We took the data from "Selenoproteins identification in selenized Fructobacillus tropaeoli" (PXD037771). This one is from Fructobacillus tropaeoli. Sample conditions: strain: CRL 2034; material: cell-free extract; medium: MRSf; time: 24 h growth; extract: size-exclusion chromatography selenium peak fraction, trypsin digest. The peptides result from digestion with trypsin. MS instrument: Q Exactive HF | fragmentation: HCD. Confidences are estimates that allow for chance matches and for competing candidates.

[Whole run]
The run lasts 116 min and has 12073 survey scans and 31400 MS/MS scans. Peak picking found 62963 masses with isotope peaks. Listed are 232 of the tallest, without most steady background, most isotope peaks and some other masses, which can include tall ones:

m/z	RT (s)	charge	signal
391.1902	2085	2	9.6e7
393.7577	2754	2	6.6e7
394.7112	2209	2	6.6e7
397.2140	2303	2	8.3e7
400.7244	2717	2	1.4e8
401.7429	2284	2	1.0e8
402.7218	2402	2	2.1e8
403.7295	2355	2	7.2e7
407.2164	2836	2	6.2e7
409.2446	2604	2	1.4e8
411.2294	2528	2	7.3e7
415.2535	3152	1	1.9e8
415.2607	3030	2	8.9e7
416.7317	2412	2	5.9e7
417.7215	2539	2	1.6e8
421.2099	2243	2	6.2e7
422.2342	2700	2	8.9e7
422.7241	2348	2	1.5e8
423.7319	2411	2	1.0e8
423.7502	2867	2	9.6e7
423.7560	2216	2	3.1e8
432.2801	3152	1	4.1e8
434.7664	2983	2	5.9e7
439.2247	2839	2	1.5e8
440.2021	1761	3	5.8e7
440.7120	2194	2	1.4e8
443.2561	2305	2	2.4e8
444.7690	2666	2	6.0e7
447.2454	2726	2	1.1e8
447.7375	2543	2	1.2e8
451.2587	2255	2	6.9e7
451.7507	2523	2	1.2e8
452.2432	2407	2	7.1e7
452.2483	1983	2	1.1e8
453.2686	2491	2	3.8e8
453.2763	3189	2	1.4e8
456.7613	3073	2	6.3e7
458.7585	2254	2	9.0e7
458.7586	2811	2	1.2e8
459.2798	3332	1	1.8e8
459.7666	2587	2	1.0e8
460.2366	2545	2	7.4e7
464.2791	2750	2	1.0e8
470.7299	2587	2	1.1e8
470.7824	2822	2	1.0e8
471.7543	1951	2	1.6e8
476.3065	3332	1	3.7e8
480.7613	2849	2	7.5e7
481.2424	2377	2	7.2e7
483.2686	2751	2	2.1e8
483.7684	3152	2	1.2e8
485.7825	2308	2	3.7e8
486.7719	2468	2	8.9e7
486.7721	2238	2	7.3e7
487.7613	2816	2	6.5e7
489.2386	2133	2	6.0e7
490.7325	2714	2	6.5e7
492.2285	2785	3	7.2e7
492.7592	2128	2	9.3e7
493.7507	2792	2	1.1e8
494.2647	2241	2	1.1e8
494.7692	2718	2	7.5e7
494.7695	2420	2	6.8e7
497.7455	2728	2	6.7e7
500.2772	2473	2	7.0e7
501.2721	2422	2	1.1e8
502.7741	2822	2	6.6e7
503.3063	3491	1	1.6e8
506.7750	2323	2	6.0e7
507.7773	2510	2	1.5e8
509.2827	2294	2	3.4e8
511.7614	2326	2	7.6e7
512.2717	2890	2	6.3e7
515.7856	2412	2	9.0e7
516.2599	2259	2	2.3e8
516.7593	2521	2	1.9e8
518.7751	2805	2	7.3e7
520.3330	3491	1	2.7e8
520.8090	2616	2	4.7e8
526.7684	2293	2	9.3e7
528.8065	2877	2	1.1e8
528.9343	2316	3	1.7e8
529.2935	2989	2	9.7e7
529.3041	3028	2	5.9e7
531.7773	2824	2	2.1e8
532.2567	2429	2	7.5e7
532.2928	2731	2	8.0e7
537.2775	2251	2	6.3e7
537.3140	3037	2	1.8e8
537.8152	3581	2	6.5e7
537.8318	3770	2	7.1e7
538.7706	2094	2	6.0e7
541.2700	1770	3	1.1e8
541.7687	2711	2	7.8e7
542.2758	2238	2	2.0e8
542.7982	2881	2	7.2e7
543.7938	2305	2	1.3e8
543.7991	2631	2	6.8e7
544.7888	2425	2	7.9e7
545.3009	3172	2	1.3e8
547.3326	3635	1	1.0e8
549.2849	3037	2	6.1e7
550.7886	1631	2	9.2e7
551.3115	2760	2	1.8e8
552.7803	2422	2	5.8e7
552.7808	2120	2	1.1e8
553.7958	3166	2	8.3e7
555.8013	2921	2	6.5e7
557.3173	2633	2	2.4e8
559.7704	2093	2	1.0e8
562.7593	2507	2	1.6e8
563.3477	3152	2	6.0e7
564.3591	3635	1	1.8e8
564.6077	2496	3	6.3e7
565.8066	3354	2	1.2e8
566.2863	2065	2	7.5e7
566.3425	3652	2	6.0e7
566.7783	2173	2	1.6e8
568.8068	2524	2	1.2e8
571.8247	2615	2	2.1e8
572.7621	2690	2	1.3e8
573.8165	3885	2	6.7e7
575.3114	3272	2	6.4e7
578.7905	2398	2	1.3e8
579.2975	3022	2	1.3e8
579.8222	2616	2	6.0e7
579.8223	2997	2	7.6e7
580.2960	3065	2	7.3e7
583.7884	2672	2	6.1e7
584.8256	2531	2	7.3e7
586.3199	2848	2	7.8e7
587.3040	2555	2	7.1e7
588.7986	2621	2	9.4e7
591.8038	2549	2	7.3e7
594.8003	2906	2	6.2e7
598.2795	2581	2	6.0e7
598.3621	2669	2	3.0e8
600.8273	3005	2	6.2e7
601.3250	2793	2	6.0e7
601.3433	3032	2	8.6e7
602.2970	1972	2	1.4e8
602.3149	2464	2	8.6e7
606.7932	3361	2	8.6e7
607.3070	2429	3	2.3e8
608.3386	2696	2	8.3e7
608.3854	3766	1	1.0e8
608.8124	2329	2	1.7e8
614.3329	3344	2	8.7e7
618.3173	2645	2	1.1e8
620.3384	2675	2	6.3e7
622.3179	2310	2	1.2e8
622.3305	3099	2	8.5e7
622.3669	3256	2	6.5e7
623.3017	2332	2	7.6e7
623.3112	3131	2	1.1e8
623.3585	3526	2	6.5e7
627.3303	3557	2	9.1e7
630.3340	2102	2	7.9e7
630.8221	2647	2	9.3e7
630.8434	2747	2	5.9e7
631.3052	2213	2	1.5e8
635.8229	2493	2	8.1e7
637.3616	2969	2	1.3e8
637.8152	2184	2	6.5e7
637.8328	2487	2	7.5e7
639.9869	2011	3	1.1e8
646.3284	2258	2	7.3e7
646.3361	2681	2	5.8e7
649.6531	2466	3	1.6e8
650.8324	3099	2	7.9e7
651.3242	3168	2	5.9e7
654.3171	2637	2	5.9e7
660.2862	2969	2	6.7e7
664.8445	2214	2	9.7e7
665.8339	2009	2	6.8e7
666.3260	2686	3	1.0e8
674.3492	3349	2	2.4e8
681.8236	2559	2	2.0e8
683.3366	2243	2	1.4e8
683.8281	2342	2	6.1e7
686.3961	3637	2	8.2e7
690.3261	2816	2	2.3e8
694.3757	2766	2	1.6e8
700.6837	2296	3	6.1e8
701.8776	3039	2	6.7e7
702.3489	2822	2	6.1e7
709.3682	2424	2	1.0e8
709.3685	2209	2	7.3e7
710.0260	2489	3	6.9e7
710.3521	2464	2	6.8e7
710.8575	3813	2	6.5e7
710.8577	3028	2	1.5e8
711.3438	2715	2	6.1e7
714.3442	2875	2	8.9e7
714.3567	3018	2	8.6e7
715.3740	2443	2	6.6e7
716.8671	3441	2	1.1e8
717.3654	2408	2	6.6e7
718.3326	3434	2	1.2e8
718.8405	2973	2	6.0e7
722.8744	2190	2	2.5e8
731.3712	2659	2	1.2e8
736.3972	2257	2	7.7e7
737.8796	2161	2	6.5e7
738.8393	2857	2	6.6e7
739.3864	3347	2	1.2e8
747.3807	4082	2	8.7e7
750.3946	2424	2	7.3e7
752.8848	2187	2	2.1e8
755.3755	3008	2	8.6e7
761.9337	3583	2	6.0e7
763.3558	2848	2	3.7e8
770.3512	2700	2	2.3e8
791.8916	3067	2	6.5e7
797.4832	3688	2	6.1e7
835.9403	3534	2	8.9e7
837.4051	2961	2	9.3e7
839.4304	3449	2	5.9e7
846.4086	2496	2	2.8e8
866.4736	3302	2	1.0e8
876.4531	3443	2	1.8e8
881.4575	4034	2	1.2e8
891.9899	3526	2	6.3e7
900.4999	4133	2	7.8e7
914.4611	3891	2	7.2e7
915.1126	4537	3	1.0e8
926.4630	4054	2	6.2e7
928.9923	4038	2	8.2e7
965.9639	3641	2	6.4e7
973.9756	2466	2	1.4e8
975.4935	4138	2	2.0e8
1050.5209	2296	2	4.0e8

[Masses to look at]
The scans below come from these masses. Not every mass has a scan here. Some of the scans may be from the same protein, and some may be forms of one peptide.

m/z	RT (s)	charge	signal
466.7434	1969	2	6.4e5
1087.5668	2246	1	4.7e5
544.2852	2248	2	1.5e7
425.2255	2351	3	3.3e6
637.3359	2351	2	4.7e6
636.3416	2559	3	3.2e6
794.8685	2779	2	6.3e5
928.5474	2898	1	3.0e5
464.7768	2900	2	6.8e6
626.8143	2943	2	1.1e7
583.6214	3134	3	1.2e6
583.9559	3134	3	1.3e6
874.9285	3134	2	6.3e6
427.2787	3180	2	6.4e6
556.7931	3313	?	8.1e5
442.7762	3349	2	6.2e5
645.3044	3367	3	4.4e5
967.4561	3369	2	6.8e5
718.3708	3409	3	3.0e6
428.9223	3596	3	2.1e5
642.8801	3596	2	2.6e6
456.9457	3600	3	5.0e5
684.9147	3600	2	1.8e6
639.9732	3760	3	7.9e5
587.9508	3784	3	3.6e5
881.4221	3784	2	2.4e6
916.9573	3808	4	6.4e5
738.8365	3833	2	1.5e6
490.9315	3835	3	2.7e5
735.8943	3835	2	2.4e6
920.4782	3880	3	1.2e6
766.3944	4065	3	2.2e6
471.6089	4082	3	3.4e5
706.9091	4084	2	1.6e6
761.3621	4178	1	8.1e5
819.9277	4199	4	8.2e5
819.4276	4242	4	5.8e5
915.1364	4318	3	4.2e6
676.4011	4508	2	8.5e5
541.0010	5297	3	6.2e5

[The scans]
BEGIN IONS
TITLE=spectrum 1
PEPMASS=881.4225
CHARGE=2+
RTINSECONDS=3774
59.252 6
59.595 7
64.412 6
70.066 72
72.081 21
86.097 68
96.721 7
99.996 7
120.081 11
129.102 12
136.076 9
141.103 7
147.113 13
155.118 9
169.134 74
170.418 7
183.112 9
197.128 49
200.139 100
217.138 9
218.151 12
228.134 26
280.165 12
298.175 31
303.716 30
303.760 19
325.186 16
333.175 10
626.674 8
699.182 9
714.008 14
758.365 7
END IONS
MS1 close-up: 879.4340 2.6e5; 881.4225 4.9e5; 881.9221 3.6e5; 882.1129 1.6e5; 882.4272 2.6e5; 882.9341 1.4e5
Proposed sequence: NLPVTWEEMSLEDAK
Posterior probability: 90%
Not ruled out: none close
From: Alanine--tRNA ligase (alaS, A0ABM9MYZ5)
Assignments: 200.14 a2; 169.13 internal PV-CO; 70.07 immonium P; 86.10 immonium L/I; 197.13 internal PV; 298.18 internal PVT; 228.13 b2; 72.08 immonium V; 325.19 b3; 147.11 y1; 280.17 internal PVT-H2O; 129.10 y1-H2O; 218.15 y2; 333.18 y3

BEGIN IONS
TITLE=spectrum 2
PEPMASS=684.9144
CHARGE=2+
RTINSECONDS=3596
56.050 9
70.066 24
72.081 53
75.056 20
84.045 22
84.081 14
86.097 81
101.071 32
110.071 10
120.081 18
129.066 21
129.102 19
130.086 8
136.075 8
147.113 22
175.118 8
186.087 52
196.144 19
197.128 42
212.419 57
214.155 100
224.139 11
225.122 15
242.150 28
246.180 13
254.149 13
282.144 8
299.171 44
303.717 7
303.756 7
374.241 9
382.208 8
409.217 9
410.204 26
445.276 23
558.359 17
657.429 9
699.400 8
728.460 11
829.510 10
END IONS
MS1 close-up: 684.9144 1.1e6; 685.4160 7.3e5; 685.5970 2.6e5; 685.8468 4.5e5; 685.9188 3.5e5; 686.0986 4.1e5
Proposed sequence: QIGQLTAVIAQVK
Posterior probability: 99%
Not ruled out: none close
From: Alanine--tRNA ligase (alaS, A0ABM9MYZ5)
Assignments: 214.16 a2; 86.10 immonium L/I; 72.08 immonium V; 186.09 internal GQ; 299.17 b3; 101.07 a1; 242.15 b2; 410.20 b4-NH3; 445.28 y4; 147.11 y1; 84.05 immonium Q-NH3; 129.10 y1-H2O; 558.36 y5; 225.12 b2-NH3; 84.08 immonium K-NH3; 246.18 y2; 728.46 y7; 224.14 b2-H2O; 829.51 y8; 374.24 y3; 657.43 y6; 409.22 b4-H2O; 130.09 y1-NH3; 282.14 b3-NH3

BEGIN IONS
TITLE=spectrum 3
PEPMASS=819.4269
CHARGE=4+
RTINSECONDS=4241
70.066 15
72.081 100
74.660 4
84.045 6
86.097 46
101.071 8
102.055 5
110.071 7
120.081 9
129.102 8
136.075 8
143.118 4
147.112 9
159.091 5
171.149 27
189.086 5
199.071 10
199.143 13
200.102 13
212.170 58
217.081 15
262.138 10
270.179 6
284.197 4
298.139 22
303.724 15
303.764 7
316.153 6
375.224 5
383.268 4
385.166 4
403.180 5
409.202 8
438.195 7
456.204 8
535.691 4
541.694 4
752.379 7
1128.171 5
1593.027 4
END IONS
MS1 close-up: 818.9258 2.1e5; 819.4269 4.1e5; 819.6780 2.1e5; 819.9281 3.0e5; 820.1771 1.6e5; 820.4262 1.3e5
Proposed sequence: VVAVLVHDENGVAQVATEAHAGQTAWLVFDK
Posterior probability: 60%
Not ruled out: none close
From: Alanine--tRNA ligase (alaS, A0ABM9MYZ5), if the peptide is right
Assignments: 72.08 immonium V; 86.10 immonium L/I; 171.15 a2; 200.10 internal AQ; 199.14 b2; 262.14 y2; 147.11 y1; 120.08 immonium F; 129.10 y1-H2O; 409.20 y3; 101.07 immonium Q; 110.07 immonium H; 84.05 immonium E-H2O; 270.18 b3; 159.09 immonium W; 102.06 immonium E; 284.20 internal AVL

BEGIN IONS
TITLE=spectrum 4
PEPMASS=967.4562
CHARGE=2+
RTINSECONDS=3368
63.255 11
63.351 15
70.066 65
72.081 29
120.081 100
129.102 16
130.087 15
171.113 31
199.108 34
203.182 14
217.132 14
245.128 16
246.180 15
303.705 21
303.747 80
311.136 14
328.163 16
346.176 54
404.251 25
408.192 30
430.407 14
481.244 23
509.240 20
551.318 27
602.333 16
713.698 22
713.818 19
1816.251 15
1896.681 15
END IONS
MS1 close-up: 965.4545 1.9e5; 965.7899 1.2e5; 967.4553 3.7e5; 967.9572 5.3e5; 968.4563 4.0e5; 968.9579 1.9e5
Proposed sequence: TPFYAEM(+15.99)GGQVADFGTVK
Posterior probability: 90%
Not ruled out: none close
From: Alanine--tRNA ligase (alaS, A0ABM9MYZ5)
Assignments: 120.08 immonium F; 70.07 immonium P; 346.18 b3; 199.11 b2; 171.11 a2; 408.19 internal PFY; 72.08 immonium V; 551.32 y5; 404.25 y4; 481.24 a4; 509.24 b4; 328.16 b3-H2O; 129.10 y1-H2O; 245.13 internal PF; 130.09 y1-NH3; 246.18 y2; 217.13 internal PF-CO

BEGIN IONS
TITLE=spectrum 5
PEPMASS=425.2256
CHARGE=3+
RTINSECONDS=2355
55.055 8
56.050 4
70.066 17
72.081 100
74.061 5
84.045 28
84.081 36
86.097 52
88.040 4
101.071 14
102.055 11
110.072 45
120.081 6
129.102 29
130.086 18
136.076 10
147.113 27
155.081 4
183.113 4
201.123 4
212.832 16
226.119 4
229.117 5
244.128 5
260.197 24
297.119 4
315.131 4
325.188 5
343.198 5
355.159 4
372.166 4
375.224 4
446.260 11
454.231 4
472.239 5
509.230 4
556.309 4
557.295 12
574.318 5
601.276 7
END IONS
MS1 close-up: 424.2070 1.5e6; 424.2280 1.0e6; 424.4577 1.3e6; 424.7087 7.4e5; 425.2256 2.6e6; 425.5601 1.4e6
Proposed sequence: DKVEEVQADLK
Posterior probability: 99%
Not ruled out: none close
From: Alanine--tRNA ligase (alaS, A0ABM9MYZ5)
Assignments: 72.08 immonium V; 86.10 immonium L/I; 84.08 immonium K-NH3; 129.10 y1-H2O; 84.05 immonium E-H2O; 147.11 y1; 260.20 y2; 130.09 y1-NH3; 101.07 immonium Q; 557.30 y5-NH3; 446.26 y4; 102.06 immonium E; 601.28 b5; 229.12 internal VE; 244.13 b2; 343.20 b3; 74.06 y1^2; 325.19 b3-H2O; 574.32 y5; 472.24 b4; 556.31 y5-H2O; 201.12 internal VE-CO; 88.04 a1; 375.22 y3; 315.13 internal QAD; 226.12 b2-H2O; 454.23 b4-H2O

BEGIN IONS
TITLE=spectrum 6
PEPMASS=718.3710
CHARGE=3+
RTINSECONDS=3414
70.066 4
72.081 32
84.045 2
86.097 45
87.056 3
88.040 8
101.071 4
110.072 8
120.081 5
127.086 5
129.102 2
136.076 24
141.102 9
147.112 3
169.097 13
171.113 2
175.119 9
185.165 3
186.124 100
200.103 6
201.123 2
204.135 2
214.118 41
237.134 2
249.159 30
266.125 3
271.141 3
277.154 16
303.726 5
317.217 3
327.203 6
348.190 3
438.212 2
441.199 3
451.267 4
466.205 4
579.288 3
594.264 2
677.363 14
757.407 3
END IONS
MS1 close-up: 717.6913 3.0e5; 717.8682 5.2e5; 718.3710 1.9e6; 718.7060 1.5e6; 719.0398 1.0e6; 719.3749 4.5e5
Proposed sequence: NVIGGDVHQAGSLVEPEYLR
Posterior probability: 90%
Not ruled out: none close
From: Alanine--tRNA ligase (alaS, A0ABM9MYZ5)
Assignments: 186.12 a2; 86.10 immonium L/I; 214.12 b2; 72.08 immonium V; 249.16 internal YL-CO; 136.08 immonium Y; 277.15 internal YL; 677.36 y5; 175.12 y1; 88.04 immonium D; 110.07 immonium H; 200.10 internal QA; 327.20 b3; 101.07 immonium Q; 70.07 immonium P; 451.27 y3; 266.13 internal HQ; 87.06 a1; 171.11 internal IG; 201.12 internal SL; 237.13 internal VH; 84.05 immonium E-H2O

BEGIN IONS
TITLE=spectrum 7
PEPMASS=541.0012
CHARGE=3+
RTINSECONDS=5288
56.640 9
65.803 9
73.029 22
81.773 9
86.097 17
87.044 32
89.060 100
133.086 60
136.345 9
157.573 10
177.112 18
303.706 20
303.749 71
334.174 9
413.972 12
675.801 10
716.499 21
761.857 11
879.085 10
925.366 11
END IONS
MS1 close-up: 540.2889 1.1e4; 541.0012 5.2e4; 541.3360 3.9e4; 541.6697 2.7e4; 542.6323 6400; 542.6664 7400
Proposed sequence: no peptide assigned

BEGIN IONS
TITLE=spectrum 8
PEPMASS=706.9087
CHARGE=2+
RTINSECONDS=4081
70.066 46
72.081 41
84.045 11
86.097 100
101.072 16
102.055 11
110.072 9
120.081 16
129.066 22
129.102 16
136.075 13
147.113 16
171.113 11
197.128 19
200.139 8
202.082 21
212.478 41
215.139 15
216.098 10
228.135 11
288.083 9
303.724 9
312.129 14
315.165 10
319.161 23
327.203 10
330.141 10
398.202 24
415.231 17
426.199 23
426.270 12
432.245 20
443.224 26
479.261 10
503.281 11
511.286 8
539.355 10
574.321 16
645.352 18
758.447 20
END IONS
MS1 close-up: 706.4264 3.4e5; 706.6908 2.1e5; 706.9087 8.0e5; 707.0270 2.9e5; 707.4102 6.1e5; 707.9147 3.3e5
Proposed sequence: GASNILVLAAAIGDK
Posterior probability: 99%
Not ruled out: none close
From: Alanine--tRNA ligase (alaS, A0ABM9MYZ5)
Assignments: 86.10 immonium L/I; 72.08 immonium V; 443.22 b5; 426.20 b5-NH3; 319.16 y3; 129.07 b2; 202.08 internal SN; 432.25 y4; 758.45 y8; 645.35 y7; 415.23 a5; 101.07 a2; 574.32 y6; 129.10 y1-H2O; 147.11 y1; 312.13 b4-H2O; 171.11 internal IG; 503.28 y5; 228.14 internal NI; 315.17 internal SNI; 330.14 b4; 216.10 b3; 327.20 internal LAAA; 200.14 internal NI-CO

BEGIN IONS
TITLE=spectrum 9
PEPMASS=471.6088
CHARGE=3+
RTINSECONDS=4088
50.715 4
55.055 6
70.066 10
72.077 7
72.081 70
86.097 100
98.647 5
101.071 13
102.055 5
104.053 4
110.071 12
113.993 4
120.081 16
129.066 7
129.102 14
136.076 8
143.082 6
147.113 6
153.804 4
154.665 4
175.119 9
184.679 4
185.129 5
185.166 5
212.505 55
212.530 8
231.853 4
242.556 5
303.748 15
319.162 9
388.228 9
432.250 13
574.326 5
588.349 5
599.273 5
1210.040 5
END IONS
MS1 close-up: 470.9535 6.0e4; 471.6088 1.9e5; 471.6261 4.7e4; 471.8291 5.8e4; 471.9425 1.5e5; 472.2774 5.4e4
Same neutral mass as scan 8, in a different charge state and at about the same time. Shared peaks include scan 8's b2, y1, y3, y4 and y6.
Proposed sequence: GASNILVLAAAIGDK
Posterior probability: 90%
Not ruled out: none close
From: Alanine--tRNA ligase (alaS, A0ABM9MYZ5)
Assignments: 86.10 immonium L/I; 72.08 immonium V; 129.10 y1-H2O; 432.25 y4; 101.07 a2; 319.16 y3; 129.07 b2; 143.08 internal AA; 147.11 y1; 574.33 y6; 185.13 internal LA

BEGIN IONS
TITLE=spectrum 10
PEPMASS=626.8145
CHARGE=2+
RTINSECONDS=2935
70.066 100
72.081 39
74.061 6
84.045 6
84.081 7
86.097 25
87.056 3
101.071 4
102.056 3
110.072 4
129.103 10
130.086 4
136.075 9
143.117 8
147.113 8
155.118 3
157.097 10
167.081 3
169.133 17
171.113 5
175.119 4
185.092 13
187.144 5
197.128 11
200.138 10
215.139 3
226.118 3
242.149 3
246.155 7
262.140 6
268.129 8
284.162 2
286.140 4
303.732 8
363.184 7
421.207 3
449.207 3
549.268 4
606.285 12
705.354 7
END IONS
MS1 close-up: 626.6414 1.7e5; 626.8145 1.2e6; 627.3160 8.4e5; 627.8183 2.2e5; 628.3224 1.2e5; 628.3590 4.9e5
Proposed sequence: VPSTYVGWTDK
Posterior probability: 99%
Not ruled out: none close
From: Alanine--tRNA ligase (alaS, A0ABM9MYZ5)
Assignments: 70.07 immonium P; 72.08 immonium V; 169.13 a2; 185.09 internal PS; 606.29 y5; 197.13 b2; 129.10 y1-H2O; 157.10 internal VG; 136.08 immonium Y; 147.11 y1; 268.13 internal PST-H2O; 363.18 y3; 705.35 y6; 84.08 immonium K-NH3; 262.14 y2; 74.06 immonium T; 286.14 internal PST; 549.27 y4; 130.09 y1-NH3; 421.21 internal TYVG; 167.08 internal PS-H2O; 284.16 b3

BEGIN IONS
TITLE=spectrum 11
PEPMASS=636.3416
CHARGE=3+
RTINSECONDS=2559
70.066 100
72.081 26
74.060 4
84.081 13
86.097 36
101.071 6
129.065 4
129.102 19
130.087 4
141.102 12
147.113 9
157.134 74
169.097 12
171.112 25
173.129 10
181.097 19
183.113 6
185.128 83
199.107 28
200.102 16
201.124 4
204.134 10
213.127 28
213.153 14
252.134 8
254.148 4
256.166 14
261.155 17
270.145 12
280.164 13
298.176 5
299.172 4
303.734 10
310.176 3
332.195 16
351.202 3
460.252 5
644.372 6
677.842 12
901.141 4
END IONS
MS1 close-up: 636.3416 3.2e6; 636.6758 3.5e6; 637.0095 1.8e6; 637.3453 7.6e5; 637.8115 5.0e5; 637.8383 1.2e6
Proposed sequence: AIAPTVGGGGGGRPDLAQAGGK
Posterior probability: 90%
Not ruled out: none close
From: Alanine--tRNA ligase (alaS, A0ABM9MYZ5)
Assignments: 70.07 immonium P; 185.13 b2; 157.13 a2; 86.10 immonium L/I; 199.11 internal PT; 72.08 immonium V; 171.11 internal PT-CO; 129.10 y1-H2O; 181.10 internal PT-H2O; 261.16 y3; 200.10 internal AQ; 332.20 y4; 256.17 b3; 84.08 immonium K-NH3; 280.16 internal PTV-H2O; 169.10 internal AP; 677.84 y16^2; 270.15 internal APT; 141.10 internal AP-CO; 204.13 y2; 173.13 internal TV-CO; 147.11 y1; 252.13 internal APT-H2O; 101.07 immonium Q; 644.37 y7; 183.11 internal TV-H2O; 298.18 internal PTV; 460.25 y5; 129.07 internal AG; 130.09 y1-NH3; 201.12 internal TV; 74.06 y1^2

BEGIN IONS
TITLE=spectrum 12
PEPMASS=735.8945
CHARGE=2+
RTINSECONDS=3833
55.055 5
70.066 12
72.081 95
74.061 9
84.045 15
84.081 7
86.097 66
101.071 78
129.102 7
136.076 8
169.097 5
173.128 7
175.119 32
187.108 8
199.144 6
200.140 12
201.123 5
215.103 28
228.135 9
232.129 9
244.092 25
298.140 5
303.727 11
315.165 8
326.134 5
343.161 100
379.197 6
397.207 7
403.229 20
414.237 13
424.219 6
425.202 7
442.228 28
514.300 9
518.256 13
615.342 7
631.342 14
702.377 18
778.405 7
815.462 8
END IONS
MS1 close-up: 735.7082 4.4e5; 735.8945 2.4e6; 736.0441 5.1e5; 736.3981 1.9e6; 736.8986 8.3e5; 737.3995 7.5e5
Proposed sequence: VDQVVDLAIDLDR
Posterior probability: 99%
Not ruled out: none close
From: Alanine--tRNA ligase (alaS, A0ABM9MYZ5)
Assignments: 343.16 b3; 72.08 immonium V; 101.07 immonium Q; 86.10 immonium L/I; 175.12 y1; 215.10 b2; 442.23 b4; 244.09 internal DQ; 403.23 y3; 702.38 y6; 84.05 immonium Q-NH3; 631.34 y5; 518.26 y4; 414.24 a4; 200.14 internal QV-CO; 228.14 internal QV; 315.17 a3; 187.11 a2; 815.46 y7; 425.20 b4-NH3; 199.14 internal VV; 424.22 b4-H2O; 326.13 b3-NH3

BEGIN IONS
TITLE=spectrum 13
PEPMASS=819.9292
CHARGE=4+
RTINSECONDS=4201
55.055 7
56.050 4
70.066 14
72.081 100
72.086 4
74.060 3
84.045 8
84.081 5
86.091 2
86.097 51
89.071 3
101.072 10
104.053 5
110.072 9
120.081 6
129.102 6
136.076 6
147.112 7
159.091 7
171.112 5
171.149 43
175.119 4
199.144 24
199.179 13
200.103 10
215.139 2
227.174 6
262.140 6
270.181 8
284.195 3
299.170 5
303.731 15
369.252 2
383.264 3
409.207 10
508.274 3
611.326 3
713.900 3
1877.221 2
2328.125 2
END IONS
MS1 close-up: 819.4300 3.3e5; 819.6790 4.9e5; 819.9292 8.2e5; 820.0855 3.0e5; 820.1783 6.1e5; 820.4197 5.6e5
Proposed sequence: VVAVLVHDENGVAQVATEAHAGQTAWLVFDK at M+2
Posterior probability: 55%
Not ruled out: none close
From: Alanine--tRNA ligase (alaS, A0ABM9MYZ5), if the peptide is right
Assignments: 72.08 immonium V; 86.10 immonium L/I; 171.15 a2; 199.14 b2; 409.21 y3; 101.07 immonium Q; 200.10 internal AQ; 110.07 immonium H; 270.18 b3; 84.05 immonium E-H2O; 159.09 immonium W; 147.11 y1; 120.08 immonium F; 129.10 y1-H2O; 262.14 y2; 299.17 internal VAQ; 84.08 immonium K-NH3; 171.11 internal VA; 284.20 internal AVL; 74.06 y1^2; 508.27 y4; 383.26 internal VAVL; 369.25 b4

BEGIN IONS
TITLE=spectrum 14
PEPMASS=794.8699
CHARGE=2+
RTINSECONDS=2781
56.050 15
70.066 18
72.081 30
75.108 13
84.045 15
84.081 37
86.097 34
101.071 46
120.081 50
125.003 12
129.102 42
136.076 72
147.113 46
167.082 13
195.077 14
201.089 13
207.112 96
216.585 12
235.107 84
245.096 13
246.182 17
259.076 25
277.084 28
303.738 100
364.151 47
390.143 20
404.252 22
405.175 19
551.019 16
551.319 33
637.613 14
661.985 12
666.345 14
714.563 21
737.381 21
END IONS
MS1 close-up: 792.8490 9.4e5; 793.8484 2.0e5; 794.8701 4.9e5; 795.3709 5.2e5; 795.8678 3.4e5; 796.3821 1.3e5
Compared with scan 4, this peptide measures about 345.17 Da lighter. Recurring here: scan 4's y2, y4 and y5.
Proposed sequence: YAEM(+15.99)GGQVADFGTVK
Posterior probability: 99%
Not ruled out: none close
From: Alanine--tRNA ligase (alaS, A0ABM9MYZ5)
Assignments: 207.11 a2; 235.11 b2; 136.08 immonium Y; 120.08 immonium F; 364.15 b3; 101.07 immonium Q; 147.11 y1; 129.10 y1-H2O; 84.08 immonium K-NH3; 551.32 y5; 72.08 immonium V; 277.08 internal EM(+15.99); 259.08 internal EM(+15.99)-H2O; 404.25 y4; 737.38 y7; 390.14 internal M(+15.99)GGQ; 246.18 y2; 84.05 immonium E-H2O; 666.35 y6; 201.09 internal AE

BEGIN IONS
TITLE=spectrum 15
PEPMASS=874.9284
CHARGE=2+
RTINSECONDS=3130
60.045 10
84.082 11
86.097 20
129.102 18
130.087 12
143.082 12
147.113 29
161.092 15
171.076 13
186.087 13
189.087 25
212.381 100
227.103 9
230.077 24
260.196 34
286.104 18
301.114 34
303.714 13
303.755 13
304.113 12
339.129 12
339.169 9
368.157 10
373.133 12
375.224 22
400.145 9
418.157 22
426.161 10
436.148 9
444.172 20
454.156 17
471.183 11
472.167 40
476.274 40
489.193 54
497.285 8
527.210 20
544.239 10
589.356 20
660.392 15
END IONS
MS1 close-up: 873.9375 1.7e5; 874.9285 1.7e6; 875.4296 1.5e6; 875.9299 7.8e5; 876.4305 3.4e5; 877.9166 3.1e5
Proposed sequence: STDNAMGVQNAALTDLK
Posterior probability: 99%
Not ruled out: none close
From: Alanine--tRNA ligase (alaS, A0ABM9MYZ5)
Assignments: 489.19 b5; 472.17 b5-NH3; 476.27 y4; 260.20 y2; 301.11 internal DNA; 147.11 y1; 189.09 b2; 230.08 internal DN; 375.22 y3; 418.16 b4; 589.36 y5; 86.10 immonium L/I; 286.10 b3-H2O; 129.10 y1-H2O; 161.09 a2; 660.39 y6; 171.08 b2-H2O; 186.09 internal NA; 304.11 b3; 130.09 y1-NH3; 143.08 internal AA; 471.18 b5-H2O; 84.08 immonium K-NH3; 60.05 a1; 400.15 b4-H2O

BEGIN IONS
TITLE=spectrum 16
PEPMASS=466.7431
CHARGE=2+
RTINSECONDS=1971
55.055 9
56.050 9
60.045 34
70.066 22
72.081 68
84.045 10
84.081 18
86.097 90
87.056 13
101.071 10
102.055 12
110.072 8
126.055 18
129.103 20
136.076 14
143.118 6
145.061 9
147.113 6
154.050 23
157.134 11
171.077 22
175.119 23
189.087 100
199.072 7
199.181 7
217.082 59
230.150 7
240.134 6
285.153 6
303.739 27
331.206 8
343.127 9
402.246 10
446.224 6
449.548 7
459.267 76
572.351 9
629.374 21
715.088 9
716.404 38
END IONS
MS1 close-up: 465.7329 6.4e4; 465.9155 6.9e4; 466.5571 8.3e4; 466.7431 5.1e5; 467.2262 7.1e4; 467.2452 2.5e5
Proposed sequence: SESGIGAGVR
Posterior probability: 99%
Not ruled out: none close
From: Alanine--tRNA ligase (alaS, A0ABM9MYZ5)
Assignments: 189.09 a2; 86.10 immonium L/I; 459.27 y5; 72.08 immonium V; 217.08 b2; 716.40 y8; 60.05 a1; 175.12 y1; 629.37 y7; 102.06 immonium E; 84.05 immonium E-H2O; 402.25 y4; 572.35 y6; 145.06 internal SG; 343.13 b4-H2O; 331.21 y3; 199.07 b2-H2O; 285.15 internal GAGV

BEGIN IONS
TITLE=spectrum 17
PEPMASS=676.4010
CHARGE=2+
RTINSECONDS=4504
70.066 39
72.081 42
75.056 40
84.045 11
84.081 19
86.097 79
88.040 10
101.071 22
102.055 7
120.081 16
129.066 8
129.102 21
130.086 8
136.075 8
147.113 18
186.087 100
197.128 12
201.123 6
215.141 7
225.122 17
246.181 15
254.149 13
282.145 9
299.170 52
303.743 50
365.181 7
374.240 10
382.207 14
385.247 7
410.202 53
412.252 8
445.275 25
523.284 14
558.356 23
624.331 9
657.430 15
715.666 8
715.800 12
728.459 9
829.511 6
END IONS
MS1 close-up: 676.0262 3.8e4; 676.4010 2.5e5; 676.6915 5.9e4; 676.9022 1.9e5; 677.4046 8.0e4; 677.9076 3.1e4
Compared with scan 2, the neutral mass is about 17.03 Da lighter. Recurring here: scan 2's y1, y2, y3, y4, y5, y6, y7 and y8. Shifted by that mass: scan 2's b2 to 225.12, b3 to 282.15.
Proposed sequence: (-17.03)-QIGQLTAVIAQVK
Posterior probability: 99%
Not ruled out: none close
From: Alanine--tRNA ligase (alaS, A0ABM9MYZ5)
Assignments: 186.09 internal GQ; 86.10 immonium L/I; 410.20 b4; 299.17 internal IGQ; 72.08 immonium V; 445.28 y4; 558.36 y5; 101.07 immonium Q; 129.10 y1-H2O; 84.08 immonium K-NH3; 147.11 y1; 225.12 b2; 657.43 y6; 246.18 y2; 523.28 b5; 382.21 a4; 254.15 a3; 197.13 a2; 84.05 a1; 374.24 y3; 282.15 b3; 624.33 b6; 728.46 y7; 412.25 internal IGQL; 130.09 y1-NH3; 829.51 y8

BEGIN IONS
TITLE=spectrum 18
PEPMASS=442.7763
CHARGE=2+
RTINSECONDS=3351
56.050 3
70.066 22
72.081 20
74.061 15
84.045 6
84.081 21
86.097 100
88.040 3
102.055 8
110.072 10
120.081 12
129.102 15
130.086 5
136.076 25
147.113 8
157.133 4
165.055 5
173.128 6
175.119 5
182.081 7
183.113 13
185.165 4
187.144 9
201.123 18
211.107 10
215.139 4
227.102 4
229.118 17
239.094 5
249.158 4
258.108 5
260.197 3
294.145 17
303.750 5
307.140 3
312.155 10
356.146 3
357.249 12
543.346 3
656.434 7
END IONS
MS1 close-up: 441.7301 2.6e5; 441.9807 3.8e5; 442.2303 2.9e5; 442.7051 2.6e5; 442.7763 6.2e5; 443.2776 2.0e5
Proposed sequence: LDLVSPLK
Posterior probability: 99%
Not ruled out: none close
From: Exodeoxyribonuclease 7 large subunit (xseA, A0ABM9MQI0)
Assignments: 86.10 immonium L/I; 70.07 immonium P; 84.08 immonium K-NH3; 72.08 immonium V; 201.12 a2; 229.12 b2; 129.10 y1-H2O; 357.25 y3; 211.11 b2-H2O; 147.11 y1; 656.43 y6; 130.09 y1-NH3; 543.35 y5; 260.20 y2; 88.04 immonium D

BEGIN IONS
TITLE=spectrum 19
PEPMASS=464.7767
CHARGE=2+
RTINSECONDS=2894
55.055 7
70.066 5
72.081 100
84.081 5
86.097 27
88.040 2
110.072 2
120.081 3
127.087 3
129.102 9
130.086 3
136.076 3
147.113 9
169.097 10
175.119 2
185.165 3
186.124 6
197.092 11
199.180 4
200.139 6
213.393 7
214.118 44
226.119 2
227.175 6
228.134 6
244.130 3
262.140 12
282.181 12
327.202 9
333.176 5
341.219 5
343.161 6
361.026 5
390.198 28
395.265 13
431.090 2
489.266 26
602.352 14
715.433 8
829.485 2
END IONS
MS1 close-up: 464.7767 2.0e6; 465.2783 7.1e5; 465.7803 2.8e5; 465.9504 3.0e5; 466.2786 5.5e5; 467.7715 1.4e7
Proposed sequence: VNLLVGADK
Posterior probability: 99%
Not ruled out: none close
From: Alanine--tRNA ligase (alaS, A0ABM9MYZ5)
Assignments: 72.08 immonium V; 214.12 b2; 390.20 y4; 86.10 immonium L/I; 489.27 y5; 602.35 y6; 262.14 y2; 197.09 b2-NH3; 327.20 b3; 129.10 y1-H2O; 147.11 y1; 715.43 y7; 343.16 internal VGAD; 227.18 internal LL; 186.12 a2; 200.14 internal NL-CO; 228.13 internal NL; 84.08 immonium K-NH3; 333.18 y3; 341.22 internal NLL; 199.18 internal LL-CO; 130.09 y1-NH3; 244.13 y2-H2O; 88.04 immonium D

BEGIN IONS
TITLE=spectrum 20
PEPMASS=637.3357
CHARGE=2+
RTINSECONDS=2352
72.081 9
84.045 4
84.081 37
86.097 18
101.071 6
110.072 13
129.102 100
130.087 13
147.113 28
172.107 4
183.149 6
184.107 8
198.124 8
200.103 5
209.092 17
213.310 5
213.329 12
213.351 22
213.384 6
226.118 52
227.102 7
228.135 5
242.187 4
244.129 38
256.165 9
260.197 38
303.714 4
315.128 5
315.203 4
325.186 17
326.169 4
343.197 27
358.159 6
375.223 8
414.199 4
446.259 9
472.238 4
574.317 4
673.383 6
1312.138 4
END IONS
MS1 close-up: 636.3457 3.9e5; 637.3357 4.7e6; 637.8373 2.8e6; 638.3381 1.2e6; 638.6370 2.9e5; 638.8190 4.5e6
The same neutral mass as scan 5, at another charge and at about the same time. Shared peaks include that scan's b2, b3, b4, y1, y2, y3, y4 and y5.
Proposed sequence: DKVEEVQADLK
Posterior probability: 99%
Not ruled out: none close
From: Alanine--tRNA ligase (alaS, A0ABM9MYZ5)
Assignments: 129.10 y1-H2O; 226.12 b2-H2O; 244.13 b2; 260.20 y2; 84.08 immonium K-NH3; 147.11 y1; 343.20 b3; 86.10 immonium L/I; 325.19 b3-H2O; 130.09 y1-NH3; 72.08 immonium V; 446.26 y4; 375.22 y3; 227.10 b2-NH3; 358.16 internal VEE; 673.38 y6; 101.07 immonium Q; 228.14 internal VQ; 200.10 internal QA; 315.13 internal QAD; 414.20 internal VQAD; 315.20 a3; 574.32 y5; 242.19 y2-H2O; 172.11 internal QA-CO; 326.17 b3-NH3; 472.24 b4; 84.05 immonium E-H2O

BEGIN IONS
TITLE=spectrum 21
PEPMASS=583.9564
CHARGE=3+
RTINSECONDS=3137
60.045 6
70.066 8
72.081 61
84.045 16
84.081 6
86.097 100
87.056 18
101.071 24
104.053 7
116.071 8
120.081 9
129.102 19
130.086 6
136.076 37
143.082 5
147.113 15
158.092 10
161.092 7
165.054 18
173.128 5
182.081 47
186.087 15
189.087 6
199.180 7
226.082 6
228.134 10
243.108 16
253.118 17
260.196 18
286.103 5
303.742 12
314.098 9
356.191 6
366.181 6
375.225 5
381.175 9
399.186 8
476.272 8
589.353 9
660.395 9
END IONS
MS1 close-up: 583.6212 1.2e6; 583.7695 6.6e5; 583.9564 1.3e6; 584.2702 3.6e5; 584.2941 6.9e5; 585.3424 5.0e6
Proposed sequence: STDNAMGVQNAALTDLK at M+1
Posterior probability: 90%
Not ruled out: none close
From: Alanine--tRNA ligase (alaS, A0ABM9MYZ5)
Assignments: 86.10 immonium L/I; 72.08 immonium V; 101.07 immonium Q; 129.10 y1-H2O; 87.06 immonium N; 260.20 y2; 243.11 internal QN; 84.05 immonium Q-NH3; 147.11 y1; 186.09 internal NA; 228.13 internal VQ; 158.09 internal NA-CO; 589.35 y5; 660.40 y6; 476.27 y4; 104.05 immonium M; 161.09 a2; 60.05 a1; 189.09 b2; 84.08 immonium K-NH3; 130.09 y1-NH3; 375.23 y3; 286.10 b3-H2O; 143.08 internal AA

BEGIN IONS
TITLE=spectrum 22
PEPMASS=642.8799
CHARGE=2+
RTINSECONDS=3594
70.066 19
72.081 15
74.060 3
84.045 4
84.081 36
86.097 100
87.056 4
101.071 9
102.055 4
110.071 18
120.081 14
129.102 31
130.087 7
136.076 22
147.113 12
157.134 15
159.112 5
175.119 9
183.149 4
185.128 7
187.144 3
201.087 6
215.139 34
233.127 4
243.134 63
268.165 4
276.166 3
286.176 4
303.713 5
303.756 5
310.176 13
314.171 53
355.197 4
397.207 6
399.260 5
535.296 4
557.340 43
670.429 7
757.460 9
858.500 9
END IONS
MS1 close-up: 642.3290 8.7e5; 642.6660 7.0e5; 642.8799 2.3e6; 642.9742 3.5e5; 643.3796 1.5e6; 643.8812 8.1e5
Proposed sequence: IEALTSIPALTR
Posterior probability: 99%
Not ruled out: none close
From: Alanine--tRNA ligase (alaS, A0ABM9MYZ5)
Assignments: 86.10 immonium L/I; 243.13 b2; 314.17 b3; 557.34 y5; 215.14 a2; 70.07 immonium P; 157.13 internal AL-CO; 175.12 y1; 757.46 y7; 858.50 y8; 185.13 internal AL; 670.43 y6; 201.09 internal EA; 102.06 immonium E; 84.05 immonium E-H2O; 286.18 a3; 74.06 immonium T; 276.17 y2

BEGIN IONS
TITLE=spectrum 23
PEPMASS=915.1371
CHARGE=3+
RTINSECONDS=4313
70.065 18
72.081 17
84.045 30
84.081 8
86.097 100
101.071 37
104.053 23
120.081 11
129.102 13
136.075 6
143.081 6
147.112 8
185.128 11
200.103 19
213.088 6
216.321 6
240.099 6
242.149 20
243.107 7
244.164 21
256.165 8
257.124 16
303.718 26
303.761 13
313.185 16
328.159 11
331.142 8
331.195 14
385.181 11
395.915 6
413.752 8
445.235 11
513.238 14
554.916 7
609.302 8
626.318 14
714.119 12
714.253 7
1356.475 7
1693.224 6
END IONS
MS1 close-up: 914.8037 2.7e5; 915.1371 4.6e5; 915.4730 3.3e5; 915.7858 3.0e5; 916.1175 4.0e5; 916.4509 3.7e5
Proposed sequence: AANQQIEAMQAQLAALQAGELFNSPK at M+1
Posterior probability: 90%
Not ruled out: none close
From: Alanine--tRNA ligase (alaS, A0ABM9MYZ5)
Assignments: 86.10 immonium L/I; 101.07 immonium Q; 84.05 immonium E-H2O; 104.05 immonium M; 244.16 y2; 242.15 internal QI; 200.10 internal QA; 70.07 immonium P; 313.19 y3-H2O; 257.12 b3; 513.24 b5; 626.32 b6; 331.20 y3; 129.10 y1-H2O; 385.18 b4; 328.16 internal QAQ; 185.13 internal LA; 120.08 immonium F; 445.24 y4; 609.30 b6-NH3; 84.08 immonium K-NH3; 147.11 y1; 256.17 internal LAA; 331.14 internal AMQ; 243.11 internal NQ; 240.10 b3-NH3; 143.08 b2

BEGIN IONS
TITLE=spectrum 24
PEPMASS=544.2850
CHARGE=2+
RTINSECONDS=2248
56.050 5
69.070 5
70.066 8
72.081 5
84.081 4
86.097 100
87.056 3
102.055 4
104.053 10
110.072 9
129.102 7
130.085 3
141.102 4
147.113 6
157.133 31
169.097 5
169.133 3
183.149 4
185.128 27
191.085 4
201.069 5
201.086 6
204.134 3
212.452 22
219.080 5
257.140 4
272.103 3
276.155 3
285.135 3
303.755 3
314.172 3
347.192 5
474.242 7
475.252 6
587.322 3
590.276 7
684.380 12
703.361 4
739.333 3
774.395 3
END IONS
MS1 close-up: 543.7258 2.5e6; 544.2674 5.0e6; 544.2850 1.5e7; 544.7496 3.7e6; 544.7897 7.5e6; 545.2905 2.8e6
Proposed sequence: IAEALDQAEK
Posterior probability: 99%
Not ruled out: none close
From: Alanine--tRNA ligase (alaS, A0ABM9MYZ5)
Assignments: 86.10 immonium L/I; 157.13 a2; 185.13 b2; 590.28 y5; 129.10 y1-H2O; 475.25 y4; 147.11 y1; 201.09 internal AE; 347.19 y3; 84.08 immonium K-NH3; 102.06 immonium E; 703.36 y6; 314.17 b3; 130.09 y1-NH3; 774.40 y7; 276.16 y2

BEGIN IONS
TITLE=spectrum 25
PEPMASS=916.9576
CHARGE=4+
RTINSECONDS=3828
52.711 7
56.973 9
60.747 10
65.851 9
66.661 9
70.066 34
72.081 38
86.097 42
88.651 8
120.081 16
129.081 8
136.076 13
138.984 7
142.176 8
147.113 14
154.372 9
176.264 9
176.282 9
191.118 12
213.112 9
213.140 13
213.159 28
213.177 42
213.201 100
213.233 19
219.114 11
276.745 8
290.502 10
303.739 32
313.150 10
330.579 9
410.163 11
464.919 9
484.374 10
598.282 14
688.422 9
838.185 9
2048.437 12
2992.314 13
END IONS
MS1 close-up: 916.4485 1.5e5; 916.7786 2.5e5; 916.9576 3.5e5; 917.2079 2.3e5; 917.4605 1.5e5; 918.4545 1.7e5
Proposed sequence: no reliable match

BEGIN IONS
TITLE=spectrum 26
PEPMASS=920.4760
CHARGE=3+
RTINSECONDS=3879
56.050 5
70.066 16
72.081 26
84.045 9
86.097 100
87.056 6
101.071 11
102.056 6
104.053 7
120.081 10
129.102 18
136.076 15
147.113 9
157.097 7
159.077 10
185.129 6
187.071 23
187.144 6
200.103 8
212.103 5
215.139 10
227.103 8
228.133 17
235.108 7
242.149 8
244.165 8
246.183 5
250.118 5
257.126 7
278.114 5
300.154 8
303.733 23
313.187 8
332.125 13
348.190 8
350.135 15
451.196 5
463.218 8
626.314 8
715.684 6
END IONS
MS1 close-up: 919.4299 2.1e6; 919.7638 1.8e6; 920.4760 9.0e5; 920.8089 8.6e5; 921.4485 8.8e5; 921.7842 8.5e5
Proposed sequence: not identified

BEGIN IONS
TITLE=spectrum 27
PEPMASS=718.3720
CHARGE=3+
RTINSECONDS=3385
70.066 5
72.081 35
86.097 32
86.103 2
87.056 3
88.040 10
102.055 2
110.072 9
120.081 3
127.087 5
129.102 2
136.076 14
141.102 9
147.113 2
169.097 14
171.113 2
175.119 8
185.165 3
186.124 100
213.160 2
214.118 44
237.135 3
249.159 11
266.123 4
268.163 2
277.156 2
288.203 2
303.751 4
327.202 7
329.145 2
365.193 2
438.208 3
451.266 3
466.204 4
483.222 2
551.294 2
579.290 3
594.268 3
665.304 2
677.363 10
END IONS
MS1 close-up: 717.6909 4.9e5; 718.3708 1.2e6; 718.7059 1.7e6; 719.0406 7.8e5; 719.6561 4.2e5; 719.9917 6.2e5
The same precursor as scan 6 and at about the same time. Recurring here: scan 6's b2, b3, y1, y3 and y5.
Proposed sequence: NVIGGDVHQAGSLVEPEYLR
Posterior probability: 90%
Not ruled out: none close
From: Alanine--tRNA ligase (alaS, A0ABM9MYZ5)
Assignments: 186.12 a2; 214.12 b2; 72.08 immonium V; 86.10 immonium L/I; 136.08 immonium Y; 249.16 internal YL-CO; 88.04 immonium D; 677.36 y5; 110.07 immonium H; 175.12 y1; 327.20 b3; 70.07 immonium P; 266.12 internal HQ; 185.17 internal VI-CO; 451.27 y3; 237.14 internal VH; 87.06 a1; 288.20 y2; 277.16 internal YL; 171.11 internal IG; 102.06 immonium E; 329.15 internal GGDV; 213.16 internal VI; 365.19 internal VHQ

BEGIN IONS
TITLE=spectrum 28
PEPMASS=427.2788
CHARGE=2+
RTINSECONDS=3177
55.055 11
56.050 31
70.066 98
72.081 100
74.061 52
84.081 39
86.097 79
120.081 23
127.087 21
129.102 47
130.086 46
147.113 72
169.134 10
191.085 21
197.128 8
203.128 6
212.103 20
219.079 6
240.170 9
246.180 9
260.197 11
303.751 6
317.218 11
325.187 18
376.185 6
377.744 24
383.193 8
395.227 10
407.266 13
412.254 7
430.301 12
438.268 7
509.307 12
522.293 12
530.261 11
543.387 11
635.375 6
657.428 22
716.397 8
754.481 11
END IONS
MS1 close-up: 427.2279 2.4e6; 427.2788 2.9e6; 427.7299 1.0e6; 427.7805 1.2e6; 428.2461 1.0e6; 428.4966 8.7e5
Proposed sequence: VPNLLAVK
Posterior probability: 99%
Not ruled out: none close
From: Alanine--tRNA ligase (alaS, A0ABM9MYZ5)
Assignments: 72.08 immonium V; 70.07 immonium P; 86.10 immonium L/I; 147.11 y1; 129.10 y1-H2O; 130.09 y1-NH3; 84.08 immonium K-NH3; 377.74 y7^2; 657.43 y6; 212.10 internal PN; 325.19 internal PNL; 509.31 internal PNLLA; 430.30 y4; 543.39 y5; 317.22 y3; 754.48 y7; 169.13 a2; 246.18 y2; 197.13 b2; 438.27 internal PNLL; 412.25 internal NLLA

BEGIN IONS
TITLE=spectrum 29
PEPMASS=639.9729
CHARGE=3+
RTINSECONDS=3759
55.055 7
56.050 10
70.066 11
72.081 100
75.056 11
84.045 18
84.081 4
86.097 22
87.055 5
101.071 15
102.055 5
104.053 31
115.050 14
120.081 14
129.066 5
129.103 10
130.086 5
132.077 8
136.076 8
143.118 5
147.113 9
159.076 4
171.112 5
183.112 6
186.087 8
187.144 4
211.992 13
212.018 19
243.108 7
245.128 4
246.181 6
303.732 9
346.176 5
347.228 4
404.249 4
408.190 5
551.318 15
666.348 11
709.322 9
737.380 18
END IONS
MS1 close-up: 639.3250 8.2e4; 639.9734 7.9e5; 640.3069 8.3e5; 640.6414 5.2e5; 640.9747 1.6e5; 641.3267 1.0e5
Compared with scan 4, the neutral mass is about 16.00 Da lighter. Shared peaks include scan 4's b3, y2, y4 and y5.
Proposed sequence: TPFYAEMGGQVADFGTVK
Posterior probability: 99%
Not ruled out: none close
From: Alanine--tRNA ligase (alaS, A0ABM9MYZ5)
Assignments: 72.08 immonium V; 104.05 immonium M; 737.38 y7; 84.05 immonium E-H2O; 101.07 immonium Q; 551.32 y5; 115.05 internal GG; 120.08 immonium F; 70.07 immonium P; 666.35 y6; 129.10 y1-H2O; 147.11 y1; 709.32 b6; 186.09 internal GQ; 136.08 immonium Y; 243.11 internal GGQ; 246.18 y2; 130.09 y1-NH3; 87.06 internal GG-CO; 102.06 immonium E; 408.19 internal PFY; 171.11 a2; 346.18 b3; 404.25 y4; 245.13 internal PF; 347.23 y3; 84.08 immonium K-NH3; 159.08 internal GT

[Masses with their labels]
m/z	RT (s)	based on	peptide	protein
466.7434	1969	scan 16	SESGIGAGVR	alaS
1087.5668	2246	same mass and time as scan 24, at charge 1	IAEALDQAEK	alaS
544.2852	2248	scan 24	IAEALDQAEK	alaS
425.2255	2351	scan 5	DKVEEVQADLK	alaS
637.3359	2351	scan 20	DKVEEVQADLK	alaS
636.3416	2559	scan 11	AIAPTVGGGGGGRPDLAQAGGK	alaS
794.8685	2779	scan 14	YAEM(+15.99)GGQVADFGTVK	alaS
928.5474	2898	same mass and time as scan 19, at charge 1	VNLLVGADK	alaS
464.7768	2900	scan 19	VNLLVGADK	alaS
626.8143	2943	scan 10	VPSTYVGWTDK	alaS
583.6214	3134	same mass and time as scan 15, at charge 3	STDNAMGVQNAALTDLK	alaS
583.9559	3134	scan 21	STDNAMGVQNAALTDLK at M+1	alaS
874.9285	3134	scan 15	STDNAMGVQNAALTDLK	alaS
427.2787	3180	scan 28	VPNLLAVK	alaS
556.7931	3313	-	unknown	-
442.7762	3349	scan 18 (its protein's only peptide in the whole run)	LDLVSPLK	xseA (rests on one peptide)
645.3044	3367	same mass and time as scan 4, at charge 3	TPFYAEM(+15.99)GGQVADFGTVK	alaS
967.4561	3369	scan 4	TPFYAEM(+15.99)GGQVADFGTVK	alaS
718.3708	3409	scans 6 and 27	NVIGGDVHQAGSLVEPEYLR	alaS
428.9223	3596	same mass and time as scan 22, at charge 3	IEALTSIPALTR	alaS
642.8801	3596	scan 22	IEALTSIPALTR	alaS
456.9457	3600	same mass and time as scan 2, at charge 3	QIGQLTAVIAQVK	alaS
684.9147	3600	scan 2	QIGQLTAVIAQVK	alaS
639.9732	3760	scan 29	TPFYAEMGGQVADFGTVK	alaS
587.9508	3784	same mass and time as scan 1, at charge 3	NLPVTWEEMSLEDAK	alaS
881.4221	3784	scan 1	NLPVTWEEMSLEDAK	alaS
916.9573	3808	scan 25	unknown	-
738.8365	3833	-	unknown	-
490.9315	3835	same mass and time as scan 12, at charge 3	VDQVVDLAIDLDR	alaS
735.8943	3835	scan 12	VDQVVDLAIDLDR	alaS
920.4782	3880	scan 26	unknown	-
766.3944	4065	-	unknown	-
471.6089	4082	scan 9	GASNILVLAAAIGDK	alaS
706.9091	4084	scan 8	GASNILVLAAAIGDK	alaS
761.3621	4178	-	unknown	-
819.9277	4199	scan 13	VVAVLVHDENGVAQVATEAHAGQTAWLVFDK at M+2 (uncertain)	alaS, if the peptide is right
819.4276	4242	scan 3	VVAVLVHDENGVAQVATEAHAGQTAWLVFDK (uncertain)	alaS, if the peptide is right
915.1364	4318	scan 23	AANQQIEAMQAQLAALQAGELFNSPK at M+1	alaS
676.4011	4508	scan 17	(-17.03)-QIGQLTAVIAQVK	alaS
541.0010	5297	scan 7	unknown	-

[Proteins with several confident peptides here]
- Scans 1, 2, 4, 5, 6, 8, 9, 10, 11, 12, 14, 15, 16, 17, 19, 20, 21, 22, 23, 24, 27, 28 and 29: 17 peptides of Alanine--tRNA ligase (alaS, A0ABM9MYZ5). These scans cover residues 446-473, 511-528, 561-573, 593-612, 640-654, 701-710, 712-723, 740-797, 815-838, 853-874 and 879-888 of its 893 residues. Scans 3 and 13 may belong here too.